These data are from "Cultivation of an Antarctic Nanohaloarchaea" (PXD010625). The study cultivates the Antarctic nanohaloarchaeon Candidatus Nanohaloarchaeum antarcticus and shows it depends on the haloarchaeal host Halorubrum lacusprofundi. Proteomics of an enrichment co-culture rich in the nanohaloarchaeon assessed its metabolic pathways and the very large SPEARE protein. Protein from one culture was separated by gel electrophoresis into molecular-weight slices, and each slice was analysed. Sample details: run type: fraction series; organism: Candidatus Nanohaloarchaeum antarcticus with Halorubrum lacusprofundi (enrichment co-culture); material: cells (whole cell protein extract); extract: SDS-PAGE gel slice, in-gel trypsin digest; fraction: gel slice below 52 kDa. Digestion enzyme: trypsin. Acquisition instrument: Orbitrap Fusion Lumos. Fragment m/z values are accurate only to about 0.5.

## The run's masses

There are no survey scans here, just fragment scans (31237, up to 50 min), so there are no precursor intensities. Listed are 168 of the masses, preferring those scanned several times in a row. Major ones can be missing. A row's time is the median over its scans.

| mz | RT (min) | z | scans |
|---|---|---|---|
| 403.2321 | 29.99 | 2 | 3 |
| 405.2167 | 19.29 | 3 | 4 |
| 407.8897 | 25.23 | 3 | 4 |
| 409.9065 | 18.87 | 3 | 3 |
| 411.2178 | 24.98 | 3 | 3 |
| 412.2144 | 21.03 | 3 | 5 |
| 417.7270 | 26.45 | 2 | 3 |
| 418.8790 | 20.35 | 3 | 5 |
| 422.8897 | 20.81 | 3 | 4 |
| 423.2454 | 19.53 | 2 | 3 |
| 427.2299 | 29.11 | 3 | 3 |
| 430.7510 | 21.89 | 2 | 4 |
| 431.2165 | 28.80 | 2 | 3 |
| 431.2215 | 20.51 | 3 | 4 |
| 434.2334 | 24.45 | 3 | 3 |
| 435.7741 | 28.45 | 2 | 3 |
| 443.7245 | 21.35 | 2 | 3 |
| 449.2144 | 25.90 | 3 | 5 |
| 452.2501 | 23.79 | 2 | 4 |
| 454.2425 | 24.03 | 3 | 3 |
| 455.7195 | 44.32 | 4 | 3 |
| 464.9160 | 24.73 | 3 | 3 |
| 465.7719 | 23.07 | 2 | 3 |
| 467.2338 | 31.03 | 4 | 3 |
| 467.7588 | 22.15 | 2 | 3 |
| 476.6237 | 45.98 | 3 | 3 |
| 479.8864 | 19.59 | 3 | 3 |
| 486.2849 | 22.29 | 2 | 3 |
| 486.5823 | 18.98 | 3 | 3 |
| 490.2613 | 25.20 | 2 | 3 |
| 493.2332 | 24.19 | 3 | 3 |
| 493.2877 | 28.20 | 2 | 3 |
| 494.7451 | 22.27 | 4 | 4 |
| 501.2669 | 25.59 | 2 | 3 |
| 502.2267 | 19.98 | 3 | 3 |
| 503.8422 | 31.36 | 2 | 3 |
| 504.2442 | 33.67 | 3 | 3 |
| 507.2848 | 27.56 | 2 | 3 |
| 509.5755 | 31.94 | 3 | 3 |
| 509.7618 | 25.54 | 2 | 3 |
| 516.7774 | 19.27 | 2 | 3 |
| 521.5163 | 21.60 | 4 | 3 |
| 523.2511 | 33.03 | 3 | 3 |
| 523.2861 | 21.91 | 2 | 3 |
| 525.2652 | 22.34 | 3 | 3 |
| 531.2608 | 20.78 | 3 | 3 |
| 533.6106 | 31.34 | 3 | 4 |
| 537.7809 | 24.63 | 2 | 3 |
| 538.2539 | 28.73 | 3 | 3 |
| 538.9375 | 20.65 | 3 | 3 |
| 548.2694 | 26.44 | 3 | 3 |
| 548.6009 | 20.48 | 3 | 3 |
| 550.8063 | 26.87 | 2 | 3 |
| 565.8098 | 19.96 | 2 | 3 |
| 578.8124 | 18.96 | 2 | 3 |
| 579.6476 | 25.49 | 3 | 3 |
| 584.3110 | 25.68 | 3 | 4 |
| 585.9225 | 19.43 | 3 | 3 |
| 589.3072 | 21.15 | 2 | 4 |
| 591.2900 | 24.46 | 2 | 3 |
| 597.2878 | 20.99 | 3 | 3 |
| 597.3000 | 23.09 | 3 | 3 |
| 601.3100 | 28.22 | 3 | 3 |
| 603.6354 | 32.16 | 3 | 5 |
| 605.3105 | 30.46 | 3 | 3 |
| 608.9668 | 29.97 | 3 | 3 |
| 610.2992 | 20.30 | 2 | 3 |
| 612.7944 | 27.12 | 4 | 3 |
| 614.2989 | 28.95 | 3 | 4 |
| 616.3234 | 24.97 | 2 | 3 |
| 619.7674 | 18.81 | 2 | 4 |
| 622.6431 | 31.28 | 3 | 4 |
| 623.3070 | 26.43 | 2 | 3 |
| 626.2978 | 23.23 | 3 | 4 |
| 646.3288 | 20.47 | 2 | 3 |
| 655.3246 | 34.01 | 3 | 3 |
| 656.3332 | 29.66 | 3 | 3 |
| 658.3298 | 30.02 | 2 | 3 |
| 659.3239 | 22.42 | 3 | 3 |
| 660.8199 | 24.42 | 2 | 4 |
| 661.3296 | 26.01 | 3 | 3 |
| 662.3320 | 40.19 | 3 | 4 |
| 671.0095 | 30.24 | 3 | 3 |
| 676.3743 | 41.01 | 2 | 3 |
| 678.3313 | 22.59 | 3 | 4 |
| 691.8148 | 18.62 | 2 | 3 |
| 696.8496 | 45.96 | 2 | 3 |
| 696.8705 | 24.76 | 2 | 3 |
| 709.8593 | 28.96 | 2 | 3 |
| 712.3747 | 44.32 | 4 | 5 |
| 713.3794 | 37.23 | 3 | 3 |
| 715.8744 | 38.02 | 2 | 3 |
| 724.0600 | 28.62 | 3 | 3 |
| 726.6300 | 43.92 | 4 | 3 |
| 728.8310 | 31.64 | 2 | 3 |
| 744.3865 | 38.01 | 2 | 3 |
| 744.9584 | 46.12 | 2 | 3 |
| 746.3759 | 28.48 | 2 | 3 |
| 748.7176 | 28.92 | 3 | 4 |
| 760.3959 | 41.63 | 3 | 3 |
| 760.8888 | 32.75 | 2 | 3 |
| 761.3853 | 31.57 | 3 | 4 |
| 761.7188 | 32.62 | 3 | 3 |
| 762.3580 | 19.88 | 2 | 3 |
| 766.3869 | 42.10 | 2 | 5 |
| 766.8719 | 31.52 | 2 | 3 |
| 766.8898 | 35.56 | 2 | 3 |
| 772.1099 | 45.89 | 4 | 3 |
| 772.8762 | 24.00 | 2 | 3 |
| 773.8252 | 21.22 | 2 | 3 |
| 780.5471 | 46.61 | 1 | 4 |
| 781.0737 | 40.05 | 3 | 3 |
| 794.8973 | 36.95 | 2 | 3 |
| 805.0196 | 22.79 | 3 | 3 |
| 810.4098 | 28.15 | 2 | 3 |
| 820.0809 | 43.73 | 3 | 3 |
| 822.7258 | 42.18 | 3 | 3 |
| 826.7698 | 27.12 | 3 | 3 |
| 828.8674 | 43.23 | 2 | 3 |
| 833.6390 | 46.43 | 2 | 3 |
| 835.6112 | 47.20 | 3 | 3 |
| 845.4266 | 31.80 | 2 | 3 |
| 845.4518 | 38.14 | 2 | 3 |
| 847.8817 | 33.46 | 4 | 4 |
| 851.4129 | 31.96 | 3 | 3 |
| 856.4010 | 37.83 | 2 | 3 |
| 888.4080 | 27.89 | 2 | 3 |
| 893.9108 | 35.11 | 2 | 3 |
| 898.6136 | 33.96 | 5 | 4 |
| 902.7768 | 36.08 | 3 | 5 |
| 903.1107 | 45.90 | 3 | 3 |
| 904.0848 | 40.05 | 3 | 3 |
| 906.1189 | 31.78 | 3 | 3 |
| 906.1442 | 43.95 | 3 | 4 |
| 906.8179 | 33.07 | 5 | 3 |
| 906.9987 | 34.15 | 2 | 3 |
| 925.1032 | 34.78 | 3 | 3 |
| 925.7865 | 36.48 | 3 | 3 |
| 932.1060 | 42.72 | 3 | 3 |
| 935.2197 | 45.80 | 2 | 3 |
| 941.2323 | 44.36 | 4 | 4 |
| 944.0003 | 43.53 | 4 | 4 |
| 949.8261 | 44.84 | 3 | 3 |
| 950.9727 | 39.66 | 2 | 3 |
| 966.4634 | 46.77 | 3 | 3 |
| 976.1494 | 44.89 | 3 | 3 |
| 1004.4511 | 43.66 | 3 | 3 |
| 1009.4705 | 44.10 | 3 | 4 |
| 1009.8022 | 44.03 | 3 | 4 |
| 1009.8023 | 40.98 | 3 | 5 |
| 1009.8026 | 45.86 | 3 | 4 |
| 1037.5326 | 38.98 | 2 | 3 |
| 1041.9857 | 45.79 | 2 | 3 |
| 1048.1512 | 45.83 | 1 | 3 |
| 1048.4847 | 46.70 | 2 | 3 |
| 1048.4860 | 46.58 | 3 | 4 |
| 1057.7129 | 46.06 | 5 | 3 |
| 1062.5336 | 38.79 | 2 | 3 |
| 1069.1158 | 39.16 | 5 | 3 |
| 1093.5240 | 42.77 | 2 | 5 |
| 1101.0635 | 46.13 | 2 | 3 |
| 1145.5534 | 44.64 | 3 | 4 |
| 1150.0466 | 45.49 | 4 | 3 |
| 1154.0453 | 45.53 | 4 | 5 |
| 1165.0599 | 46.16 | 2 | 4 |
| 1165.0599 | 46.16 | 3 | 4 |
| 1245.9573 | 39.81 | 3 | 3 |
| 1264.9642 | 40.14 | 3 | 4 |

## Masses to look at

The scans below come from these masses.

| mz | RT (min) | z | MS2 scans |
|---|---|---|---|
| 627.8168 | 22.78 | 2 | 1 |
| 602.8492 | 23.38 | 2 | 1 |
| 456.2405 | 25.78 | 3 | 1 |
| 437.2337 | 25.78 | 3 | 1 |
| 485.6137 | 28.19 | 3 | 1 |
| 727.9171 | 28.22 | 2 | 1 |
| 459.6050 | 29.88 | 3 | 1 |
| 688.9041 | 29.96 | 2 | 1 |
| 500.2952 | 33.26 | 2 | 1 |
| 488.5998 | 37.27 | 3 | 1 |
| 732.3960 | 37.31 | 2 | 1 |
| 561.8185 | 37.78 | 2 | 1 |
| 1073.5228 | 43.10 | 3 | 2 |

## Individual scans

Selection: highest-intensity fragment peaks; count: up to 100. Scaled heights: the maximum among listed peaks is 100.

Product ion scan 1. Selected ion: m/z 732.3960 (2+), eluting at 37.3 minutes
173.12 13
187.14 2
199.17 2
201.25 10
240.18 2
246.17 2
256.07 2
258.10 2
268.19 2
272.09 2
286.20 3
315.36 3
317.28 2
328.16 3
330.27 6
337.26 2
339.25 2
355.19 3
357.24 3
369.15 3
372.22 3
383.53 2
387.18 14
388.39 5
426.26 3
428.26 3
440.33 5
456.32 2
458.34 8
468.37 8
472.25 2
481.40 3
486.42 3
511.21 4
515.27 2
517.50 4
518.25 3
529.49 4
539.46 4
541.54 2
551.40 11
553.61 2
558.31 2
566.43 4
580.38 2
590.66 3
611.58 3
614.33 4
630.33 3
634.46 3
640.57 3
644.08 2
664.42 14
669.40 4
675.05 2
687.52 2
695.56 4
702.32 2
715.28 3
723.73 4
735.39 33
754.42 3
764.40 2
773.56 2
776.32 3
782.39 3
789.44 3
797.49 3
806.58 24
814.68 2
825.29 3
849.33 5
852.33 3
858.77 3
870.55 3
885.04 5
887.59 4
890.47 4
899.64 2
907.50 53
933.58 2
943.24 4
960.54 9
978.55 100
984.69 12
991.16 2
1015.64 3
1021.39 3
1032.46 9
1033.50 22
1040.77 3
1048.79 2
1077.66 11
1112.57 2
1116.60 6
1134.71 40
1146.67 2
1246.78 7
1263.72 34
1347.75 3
Identified fragments:
246.17,y2
317.28,y3
551.40,y5
664.42,y6
735.39,y7
806.58,y8
907.50,y9
978.55,y10
1077.66,y11
1134.71,y12
1263.72,y13
201.25,b2
330.27,b3
387.18,b4
486.42,b5
789.44,y8-17
960.54,y10-18
1116.60,y12-18
1246.78,y13-17
369.15,b4-18
468.37,b5-18
782.39,b9-18
173.12,a2
458.34,a5
Top candidate: SIEGVATAALYAAAR (99%)

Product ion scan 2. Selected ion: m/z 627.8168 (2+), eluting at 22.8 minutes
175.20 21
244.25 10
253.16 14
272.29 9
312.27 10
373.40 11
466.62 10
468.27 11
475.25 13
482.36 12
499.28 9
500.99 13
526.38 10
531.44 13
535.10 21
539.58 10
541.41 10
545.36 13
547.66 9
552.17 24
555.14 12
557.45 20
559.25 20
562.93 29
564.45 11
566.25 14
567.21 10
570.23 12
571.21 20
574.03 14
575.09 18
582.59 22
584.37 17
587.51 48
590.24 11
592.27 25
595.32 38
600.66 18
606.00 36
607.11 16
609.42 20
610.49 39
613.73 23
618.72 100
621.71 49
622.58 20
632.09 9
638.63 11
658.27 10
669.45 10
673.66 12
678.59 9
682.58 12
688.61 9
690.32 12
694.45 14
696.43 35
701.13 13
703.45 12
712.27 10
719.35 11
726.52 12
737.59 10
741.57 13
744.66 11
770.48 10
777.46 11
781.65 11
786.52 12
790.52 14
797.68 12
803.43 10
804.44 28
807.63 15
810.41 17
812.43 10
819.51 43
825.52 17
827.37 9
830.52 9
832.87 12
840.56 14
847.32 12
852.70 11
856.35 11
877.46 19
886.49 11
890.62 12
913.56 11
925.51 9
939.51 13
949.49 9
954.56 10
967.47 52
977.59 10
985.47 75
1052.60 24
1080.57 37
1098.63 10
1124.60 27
Identified fragments:
175.20,y1
609.42,y5
696.43,y6
825.52,y7
985.47,y8
559.25,b4
703.45,b6
804.44,b7
967.47,b8
1080.57,b9
1124.60,y9-17
253.16,b2-17
949.49,b8-18
618.72,parent-18^2+
Top candidate: IRC[Carbamidomethyl]ESGTYIR (99%)

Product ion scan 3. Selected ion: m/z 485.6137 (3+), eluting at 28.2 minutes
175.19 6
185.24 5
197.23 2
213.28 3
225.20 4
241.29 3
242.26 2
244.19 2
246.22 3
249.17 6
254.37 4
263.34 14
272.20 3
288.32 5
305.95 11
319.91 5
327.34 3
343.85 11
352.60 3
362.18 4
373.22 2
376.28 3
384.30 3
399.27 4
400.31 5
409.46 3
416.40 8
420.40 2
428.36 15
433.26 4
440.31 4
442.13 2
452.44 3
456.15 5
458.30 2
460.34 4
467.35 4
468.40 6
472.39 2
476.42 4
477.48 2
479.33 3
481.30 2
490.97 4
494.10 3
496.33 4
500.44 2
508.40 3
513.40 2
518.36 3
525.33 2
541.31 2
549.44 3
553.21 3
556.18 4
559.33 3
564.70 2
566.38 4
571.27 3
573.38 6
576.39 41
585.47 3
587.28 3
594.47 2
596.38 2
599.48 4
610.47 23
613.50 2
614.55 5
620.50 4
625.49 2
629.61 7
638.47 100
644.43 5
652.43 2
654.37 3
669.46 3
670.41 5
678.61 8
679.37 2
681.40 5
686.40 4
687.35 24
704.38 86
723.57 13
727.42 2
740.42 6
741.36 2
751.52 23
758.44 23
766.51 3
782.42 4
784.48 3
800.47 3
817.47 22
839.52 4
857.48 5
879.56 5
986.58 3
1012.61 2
Identified fragments:
175.19,y1
288.32,y2
416.40,y3
576.39,y4
704.38,y5
817.47,y6
327.34,b3
428.36,b4
525.33,b5
263.34,b5^2+
638.47,b6
751.52,b7
879.56,b8
687.35,y5-17
610.47,a6
723.57,a7
Top candidate: LRGTPLIQC[Carbamidomethyl]QIR (99%)

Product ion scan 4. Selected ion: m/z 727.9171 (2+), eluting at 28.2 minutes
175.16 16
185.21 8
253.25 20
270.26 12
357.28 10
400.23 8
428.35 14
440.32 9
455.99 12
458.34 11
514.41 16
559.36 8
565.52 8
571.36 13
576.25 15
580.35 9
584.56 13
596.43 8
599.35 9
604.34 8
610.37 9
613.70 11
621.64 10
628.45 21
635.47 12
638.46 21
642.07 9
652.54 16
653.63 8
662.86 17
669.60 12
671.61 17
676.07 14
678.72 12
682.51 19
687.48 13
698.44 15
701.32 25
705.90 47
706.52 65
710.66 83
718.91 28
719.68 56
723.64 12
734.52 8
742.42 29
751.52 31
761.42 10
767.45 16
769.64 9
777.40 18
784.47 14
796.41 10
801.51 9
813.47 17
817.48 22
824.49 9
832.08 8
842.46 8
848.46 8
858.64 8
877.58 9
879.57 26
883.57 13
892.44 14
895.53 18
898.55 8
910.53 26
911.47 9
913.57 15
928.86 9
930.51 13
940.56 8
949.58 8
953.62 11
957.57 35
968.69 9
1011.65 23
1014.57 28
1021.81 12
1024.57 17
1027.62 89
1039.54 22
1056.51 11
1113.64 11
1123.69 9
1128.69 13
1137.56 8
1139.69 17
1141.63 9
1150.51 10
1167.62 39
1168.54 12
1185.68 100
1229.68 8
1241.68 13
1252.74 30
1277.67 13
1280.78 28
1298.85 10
Same neutral mass as scan 3, in a different charge state and at about the same time. Recurring here: scan 3's b4, b6, b7, b8, y1, y4 and y6.
Identified fragments:
175.16,y1
576.25,y4
817.48,y6
930.51,y7
1027.62,y8
514.41,y8^2+
1128.69,y9
1185.68,y10
671.61,y11^2+
270.26,b2
428.35,b4
638.46,b6
751.52,b7
879.57,b8
1039.54,b9
1167.62,b10
1280.78,b11
913.57,y7-17
253.25,b2-17
734.52,b7-17
400.23,a4
718.91,parent-18^2+
1168.54,b10 13C
Top candidate: LRGTPLIQC[Carbamidomethyl]QIR (99%)

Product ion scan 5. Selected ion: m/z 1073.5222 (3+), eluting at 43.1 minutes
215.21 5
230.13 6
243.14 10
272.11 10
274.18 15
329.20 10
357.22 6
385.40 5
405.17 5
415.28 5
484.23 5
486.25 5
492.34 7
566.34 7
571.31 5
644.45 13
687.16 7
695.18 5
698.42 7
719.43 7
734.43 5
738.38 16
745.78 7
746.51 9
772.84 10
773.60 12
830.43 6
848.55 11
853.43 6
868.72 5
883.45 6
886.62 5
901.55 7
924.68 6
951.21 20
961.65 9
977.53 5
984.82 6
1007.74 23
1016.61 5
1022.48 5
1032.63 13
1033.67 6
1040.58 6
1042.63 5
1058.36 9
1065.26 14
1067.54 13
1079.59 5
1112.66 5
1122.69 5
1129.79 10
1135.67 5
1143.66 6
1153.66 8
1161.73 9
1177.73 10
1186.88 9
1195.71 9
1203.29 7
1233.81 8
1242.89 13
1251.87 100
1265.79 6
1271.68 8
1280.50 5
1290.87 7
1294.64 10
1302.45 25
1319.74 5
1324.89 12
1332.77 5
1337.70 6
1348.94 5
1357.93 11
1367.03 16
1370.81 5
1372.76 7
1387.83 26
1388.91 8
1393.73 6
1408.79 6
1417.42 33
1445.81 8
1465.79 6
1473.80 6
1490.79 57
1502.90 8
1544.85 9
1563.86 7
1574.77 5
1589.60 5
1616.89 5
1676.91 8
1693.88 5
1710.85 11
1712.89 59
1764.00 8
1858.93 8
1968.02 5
Identified fragments:
566.34,y4
738.38,y6
853.43,y7
1067.54,y9
1195.71,y10
1294.64,y11
1393.73,y12
1490.79,y13
1676.91,y15
1764.00,y16
1968.02,y18
1058.36,y19^2+
1122.69,y20^2+
1186.88,y21^2+
1324.89,y23^2+
1445.81,y25^2+
230.13,b2
329.20,b3
571.31,b5
734.43,b6
1251.87,b10
1473.80,y13-17
1710.85,b15-18
1177.73,y21-18^2+ or y10-18
Top candidate: NDVLEYIQEFGFSSVPVVKDVDGDEVYR (99%)

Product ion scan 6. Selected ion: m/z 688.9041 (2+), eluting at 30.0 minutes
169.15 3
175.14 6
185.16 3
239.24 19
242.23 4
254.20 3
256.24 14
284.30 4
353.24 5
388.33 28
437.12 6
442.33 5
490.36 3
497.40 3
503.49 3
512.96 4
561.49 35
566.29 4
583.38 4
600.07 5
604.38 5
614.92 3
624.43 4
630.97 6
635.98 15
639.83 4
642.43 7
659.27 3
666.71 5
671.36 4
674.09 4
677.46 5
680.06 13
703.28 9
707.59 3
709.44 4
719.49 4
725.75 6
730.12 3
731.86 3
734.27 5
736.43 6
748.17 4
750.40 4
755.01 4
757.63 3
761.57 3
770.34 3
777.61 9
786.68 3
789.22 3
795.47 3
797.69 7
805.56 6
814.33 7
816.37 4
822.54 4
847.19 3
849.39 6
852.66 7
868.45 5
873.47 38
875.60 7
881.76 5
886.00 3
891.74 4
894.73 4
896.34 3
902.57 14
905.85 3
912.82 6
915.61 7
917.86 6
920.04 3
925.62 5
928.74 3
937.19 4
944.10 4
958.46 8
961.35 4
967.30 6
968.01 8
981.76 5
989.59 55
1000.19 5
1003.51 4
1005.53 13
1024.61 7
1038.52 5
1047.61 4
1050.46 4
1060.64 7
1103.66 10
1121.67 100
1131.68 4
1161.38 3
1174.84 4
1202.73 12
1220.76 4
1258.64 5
Identified fragments:
175.14,y1
388.33,y4
1024.61,y10
1121.67,y11
561.49,y11^2+
256.24,b2
353.24,b3
777.61,b7
989.59,b9
1060.64,b10
1131.68,b11
1202.73,b12
239.24,b2-17
1103.66,y11-18 or a11
680.06,parent-18^2+
Top candidate: VRPPLTLPDAAAR (99%)

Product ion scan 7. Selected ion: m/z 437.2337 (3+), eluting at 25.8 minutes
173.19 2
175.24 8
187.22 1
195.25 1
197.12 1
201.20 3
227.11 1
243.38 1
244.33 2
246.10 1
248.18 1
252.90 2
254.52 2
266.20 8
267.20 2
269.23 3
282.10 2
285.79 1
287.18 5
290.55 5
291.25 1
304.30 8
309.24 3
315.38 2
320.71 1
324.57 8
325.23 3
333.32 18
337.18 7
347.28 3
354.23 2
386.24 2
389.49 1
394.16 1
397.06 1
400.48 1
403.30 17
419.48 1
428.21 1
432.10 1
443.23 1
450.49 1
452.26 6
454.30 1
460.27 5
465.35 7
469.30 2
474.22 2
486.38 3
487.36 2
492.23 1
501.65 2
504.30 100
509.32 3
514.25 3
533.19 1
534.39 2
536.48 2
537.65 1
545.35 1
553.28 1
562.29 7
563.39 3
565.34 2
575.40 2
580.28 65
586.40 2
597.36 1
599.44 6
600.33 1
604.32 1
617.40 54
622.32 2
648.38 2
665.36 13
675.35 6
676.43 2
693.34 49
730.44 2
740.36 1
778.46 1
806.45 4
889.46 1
Identified fragments:
175.24,y1
304.30,y2
403.30,y3
504.30,y4
617.40,y5
266.20,b3
337.18,b4
465.35,b5
580.28,b6
693.34,b7
347.28,b7^2+
806.45,b8
287.18,y2-17
486.38,y4-18
599.44,y5-18
562.29,b6-18
675.35,b7-18
665.36,a7
563.39,b6-18 13C
600.33,y5-18 13C
676.43,b7-18 13C
Top candidate: AGHAQDIITVER (99%)

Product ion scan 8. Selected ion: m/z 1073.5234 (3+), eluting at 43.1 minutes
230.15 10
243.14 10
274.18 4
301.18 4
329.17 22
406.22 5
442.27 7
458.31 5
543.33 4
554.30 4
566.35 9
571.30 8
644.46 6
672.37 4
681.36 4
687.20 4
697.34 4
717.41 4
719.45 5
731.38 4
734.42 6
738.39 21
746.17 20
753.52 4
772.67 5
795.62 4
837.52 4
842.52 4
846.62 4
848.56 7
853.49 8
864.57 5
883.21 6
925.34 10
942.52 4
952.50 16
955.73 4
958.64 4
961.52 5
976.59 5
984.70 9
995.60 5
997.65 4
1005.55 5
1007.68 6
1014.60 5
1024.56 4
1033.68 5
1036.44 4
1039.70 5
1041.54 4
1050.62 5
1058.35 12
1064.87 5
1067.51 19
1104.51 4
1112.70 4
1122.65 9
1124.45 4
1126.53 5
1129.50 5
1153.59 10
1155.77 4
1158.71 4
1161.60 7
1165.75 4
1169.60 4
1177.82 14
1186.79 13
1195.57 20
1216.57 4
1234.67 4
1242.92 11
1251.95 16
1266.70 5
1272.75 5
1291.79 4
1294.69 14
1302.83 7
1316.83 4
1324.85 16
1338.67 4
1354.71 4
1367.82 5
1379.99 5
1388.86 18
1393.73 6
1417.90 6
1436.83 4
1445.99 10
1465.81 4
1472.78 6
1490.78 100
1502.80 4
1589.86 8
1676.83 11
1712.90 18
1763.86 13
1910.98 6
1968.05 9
The same precursor as scan 5 and at about the same time. Recurring here: scan 5's y15, y16, y18, y19^2+, y20^2+, y21^2+, y23^2+ and y25^2+.
Identified fragments:
566.35,y4
681.36,y5
738.39,y6
853.49,y7
952.50,y8
1067.51,y9
1195.57,y10
1294.69,y11
1393.73,y12
1490.78,y13
746.17,y13^2+
1589.86,y14
795.62,y14^2+
1676.83,y15
1763.86,y16
1910.98,y17
1968.05,y18
984.70,y18^2+
1058.35,y19^2+
1122.65,y20^2+
1186.79,y21^2+
1242.92,y22^2+
1324.85,y23^2+
1445.99,y25^2+
230.15,b2
329.17,b3
442.27,b4
571.30,b5
734.42,b6
1104.51,b9
1472.78,y13-18
1177.82,y21-18^2+
554.30,b5-17
717.41,b6-17
301.18,a3
543.33,a5
Top candidate: NDVLEYIQEFGFSSVPVVKDVDGDEVYR (99%)

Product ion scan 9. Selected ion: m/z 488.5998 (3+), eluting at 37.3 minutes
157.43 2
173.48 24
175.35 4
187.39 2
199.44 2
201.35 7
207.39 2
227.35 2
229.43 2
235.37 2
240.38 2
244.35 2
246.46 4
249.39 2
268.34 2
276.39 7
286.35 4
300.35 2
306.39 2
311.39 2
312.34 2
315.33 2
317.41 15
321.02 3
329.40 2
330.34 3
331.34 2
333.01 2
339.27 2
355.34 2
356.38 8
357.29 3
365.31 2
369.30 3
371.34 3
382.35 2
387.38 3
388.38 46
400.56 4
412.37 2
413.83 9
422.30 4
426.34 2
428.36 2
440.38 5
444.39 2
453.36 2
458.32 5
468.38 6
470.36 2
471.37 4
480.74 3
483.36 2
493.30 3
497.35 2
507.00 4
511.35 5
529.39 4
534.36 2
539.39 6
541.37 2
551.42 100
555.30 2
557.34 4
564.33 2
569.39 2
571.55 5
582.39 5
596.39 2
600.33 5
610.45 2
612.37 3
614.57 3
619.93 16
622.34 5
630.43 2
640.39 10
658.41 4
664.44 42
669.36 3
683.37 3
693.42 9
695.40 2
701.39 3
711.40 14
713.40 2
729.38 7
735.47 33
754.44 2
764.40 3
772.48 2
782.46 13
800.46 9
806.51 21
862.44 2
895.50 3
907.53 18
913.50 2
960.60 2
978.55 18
Same neutral mass as scan 1, at another charge and at about the same time. Shared peaks include scan 1's b4, y3, y5, y6, y7, y8, y9 and y10.
Identified fragments:
317.41,y3
388.38,y4
551.42,y5
664.44,y6
735.47,y7
806.51,y8
907.53,y9
978.55,y10
387.38,b4
557.34,b6
658.41,b7
729.38,b8
800.46,b9
913.50,b10
534.36,y5-17
960.60,y10-18
640.39,b7-18
711.40,b8-18
356.38,b8-18^2+
782.46,b9-18
895.50,b10-18
Top candidate: SIEGVATAALYAAAR (99%)

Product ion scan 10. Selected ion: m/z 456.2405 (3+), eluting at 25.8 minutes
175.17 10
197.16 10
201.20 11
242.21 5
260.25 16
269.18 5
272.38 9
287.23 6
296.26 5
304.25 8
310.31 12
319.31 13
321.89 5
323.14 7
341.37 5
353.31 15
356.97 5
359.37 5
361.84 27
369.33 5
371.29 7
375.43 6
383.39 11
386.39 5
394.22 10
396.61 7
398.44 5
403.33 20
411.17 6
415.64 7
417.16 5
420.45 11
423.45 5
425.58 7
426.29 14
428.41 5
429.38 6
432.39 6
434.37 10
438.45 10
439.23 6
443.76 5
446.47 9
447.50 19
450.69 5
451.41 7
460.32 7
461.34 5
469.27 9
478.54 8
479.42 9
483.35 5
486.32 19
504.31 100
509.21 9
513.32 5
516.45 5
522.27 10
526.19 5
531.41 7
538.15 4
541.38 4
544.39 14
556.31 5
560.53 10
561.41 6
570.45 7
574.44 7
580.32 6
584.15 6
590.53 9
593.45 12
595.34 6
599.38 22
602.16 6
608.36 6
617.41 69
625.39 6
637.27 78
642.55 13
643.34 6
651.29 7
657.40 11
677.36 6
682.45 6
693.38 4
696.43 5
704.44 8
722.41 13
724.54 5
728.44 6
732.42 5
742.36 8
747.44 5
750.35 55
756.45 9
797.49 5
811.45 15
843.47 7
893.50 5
Identified fragments:
175.17,y1
304.25,y2
403.33,y3
504.31,y4
617.41,y5
323.14,b3
394.22,b4
522.27,b5
637.27,b6
319.31,b6^2+
750.35,b7
486.32,y4-18
599.38,y5-18
310.31,b6-18^2+
Top candidate: AGH[Carbamidomethyl]AQDIITVER (45%); else [Carbamidomethyl]-AGHAQDIITVER (25%)
The doubt is over which residue is modified.

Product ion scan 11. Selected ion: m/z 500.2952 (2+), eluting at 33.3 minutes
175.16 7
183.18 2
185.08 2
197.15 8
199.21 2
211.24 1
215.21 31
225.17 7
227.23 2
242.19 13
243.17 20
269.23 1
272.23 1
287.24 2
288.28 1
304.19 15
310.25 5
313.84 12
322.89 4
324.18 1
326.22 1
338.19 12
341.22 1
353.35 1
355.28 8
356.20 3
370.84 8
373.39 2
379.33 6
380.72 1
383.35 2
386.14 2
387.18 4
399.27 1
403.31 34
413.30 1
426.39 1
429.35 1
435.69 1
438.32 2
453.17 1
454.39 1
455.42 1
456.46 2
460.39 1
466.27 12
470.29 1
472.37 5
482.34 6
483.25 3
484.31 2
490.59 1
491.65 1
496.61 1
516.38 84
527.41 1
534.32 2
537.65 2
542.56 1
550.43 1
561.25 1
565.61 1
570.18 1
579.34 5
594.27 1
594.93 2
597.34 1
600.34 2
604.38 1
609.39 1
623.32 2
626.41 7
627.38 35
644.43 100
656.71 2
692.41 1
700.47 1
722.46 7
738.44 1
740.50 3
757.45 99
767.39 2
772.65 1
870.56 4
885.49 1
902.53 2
Identified fragments:
175.16,y1
304.19,y2
403.31,y3
516.38,y4
644.43,y5
322.89,y5^2+
757.45,y6
379.33,y6^2+
870.56,y7
243.17,b2
356.20,b3
386.14,y3-17
626.41,y5-18
627.38,y5-17
313.84,y5-18^2+
740.50,y6-17
225.17,b2-18
338.19,b3-18
466.27,b4-18
579.34,b5-18
215.21,a2
Top candidate: ELLQLVER (98%)

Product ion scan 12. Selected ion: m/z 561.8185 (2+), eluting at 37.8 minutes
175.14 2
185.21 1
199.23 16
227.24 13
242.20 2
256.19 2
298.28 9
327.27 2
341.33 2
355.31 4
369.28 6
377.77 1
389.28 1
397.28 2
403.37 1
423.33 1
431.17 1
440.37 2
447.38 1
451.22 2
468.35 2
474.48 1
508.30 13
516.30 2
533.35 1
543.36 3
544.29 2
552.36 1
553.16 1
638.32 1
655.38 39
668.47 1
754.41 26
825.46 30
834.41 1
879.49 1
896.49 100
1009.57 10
Identified fragments:
175.14,y1
508.30,y4
655.38,y5
754.41,y6
825.46,y7
896.49,y8
1009.57,y9
227.24,b2
298.28,b3
369.28,b4
468.35,b5
199.23,a2
440.37,a5
Top candidate: LLAAVFGFER (99%)

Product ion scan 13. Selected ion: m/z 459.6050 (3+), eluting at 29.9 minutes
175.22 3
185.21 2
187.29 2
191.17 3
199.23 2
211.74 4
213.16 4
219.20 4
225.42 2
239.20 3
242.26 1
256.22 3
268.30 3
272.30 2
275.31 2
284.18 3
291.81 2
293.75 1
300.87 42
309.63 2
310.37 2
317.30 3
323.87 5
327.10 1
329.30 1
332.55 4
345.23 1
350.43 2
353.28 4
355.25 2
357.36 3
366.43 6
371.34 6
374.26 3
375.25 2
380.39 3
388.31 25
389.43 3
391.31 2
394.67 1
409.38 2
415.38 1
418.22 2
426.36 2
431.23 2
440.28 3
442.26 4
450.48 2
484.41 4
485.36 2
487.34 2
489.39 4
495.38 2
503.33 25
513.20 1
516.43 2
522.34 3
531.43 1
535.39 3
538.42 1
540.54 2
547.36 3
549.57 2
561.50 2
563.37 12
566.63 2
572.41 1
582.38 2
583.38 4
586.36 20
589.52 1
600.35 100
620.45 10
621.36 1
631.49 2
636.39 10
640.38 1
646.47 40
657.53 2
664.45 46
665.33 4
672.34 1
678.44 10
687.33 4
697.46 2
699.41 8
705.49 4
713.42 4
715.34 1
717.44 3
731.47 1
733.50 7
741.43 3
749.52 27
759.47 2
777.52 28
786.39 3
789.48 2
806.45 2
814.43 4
The same neutral mass as scan 6, at another charge and at about the same time. The peaks in common include scan 6's b2, b3, b7, y1 and y4.
Identified fragments:
175.22,y1
317.30,y3
388.31,y4
503.33,y5
600.35,y6
300.87,y6^2+
713.42,y7
357.36,y7^2+
814.43,y8
256.22,b2
353.28,b3
563.37,b5
664.45,b6
777.52,b7
239.20,b2-17
646.47,b6-18
749.52,a7
665.33,b6 13C
Top candidate: VRPPLTLPDAAAR (99%)

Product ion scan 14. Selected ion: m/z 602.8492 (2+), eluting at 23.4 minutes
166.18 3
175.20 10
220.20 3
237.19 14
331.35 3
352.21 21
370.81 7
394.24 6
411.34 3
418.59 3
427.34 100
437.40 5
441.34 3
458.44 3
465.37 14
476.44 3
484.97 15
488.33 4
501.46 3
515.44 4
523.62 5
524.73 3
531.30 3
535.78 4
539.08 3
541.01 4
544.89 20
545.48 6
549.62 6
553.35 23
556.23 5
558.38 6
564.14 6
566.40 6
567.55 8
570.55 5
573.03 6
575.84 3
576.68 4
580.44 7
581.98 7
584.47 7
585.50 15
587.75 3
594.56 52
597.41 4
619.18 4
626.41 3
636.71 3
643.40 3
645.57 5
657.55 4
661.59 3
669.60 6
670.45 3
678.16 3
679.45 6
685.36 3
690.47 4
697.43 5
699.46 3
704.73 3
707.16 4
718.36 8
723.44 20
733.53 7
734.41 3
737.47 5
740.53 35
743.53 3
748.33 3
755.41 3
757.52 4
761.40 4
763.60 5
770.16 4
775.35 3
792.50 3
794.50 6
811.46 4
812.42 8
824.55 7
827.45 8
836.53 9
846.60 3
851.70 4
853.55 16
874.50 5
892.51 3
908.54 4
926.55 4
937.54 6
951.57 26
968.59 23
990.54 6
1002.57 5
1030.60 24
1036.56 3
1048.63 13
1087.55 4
Identified fragments:
175.20,y1
331.35,y2
515.44,y4
643.40,y5
740.53,y6
853.55,y7
968.59,y8
484.97,y8^2+
553.35,y9^2+
237.19,b2
352.21,b3
465.37,b4
690.47,b6
761.40,b7
874.50,b8
1030.60,b9
626.41,y5-17
723.44,y6-17
836.53,y7-17
951.57,y8-17
743.53,b7-18
427.34,y7^2+ or y3-17
Top candidate: VHDLPQAIRR (99%)

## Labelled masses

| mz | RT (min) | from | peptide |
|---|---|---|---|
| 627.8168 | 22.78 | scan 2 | IRC[Carbamidomethyl]ESGTYIR |
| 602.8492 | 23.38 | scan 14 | VHDLPQAIRR |
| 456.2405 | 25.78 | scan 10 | AGH[Carbamidomethyl]AQDIITVER (only a guess) |
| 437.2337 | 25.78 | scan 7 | AGHAQDIITVER |
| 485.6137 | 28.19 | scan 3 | LRGTPLIQC[Carbamidomethyl]QIR |
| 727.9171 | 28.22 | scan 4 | LRGTPLIQC[Carbamidomethyl]QIR |
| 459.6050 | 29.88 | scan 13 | VRPPLTLPDAAAR |
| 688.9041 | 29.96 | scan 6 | VRPPLTLPDAAAR |
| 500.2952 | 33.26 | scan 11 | ELLQLVER |
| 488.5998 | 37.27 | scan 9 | SIEGVATAALYAAAR |
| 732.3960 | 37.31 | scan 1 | SIEGVATAALYAAAR |
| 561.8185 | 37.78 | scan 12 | LLAAVFGFER |
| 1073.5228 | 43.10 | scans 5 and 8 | NDVLEYIQEFGFSSVPVVKDVDGDEVYR |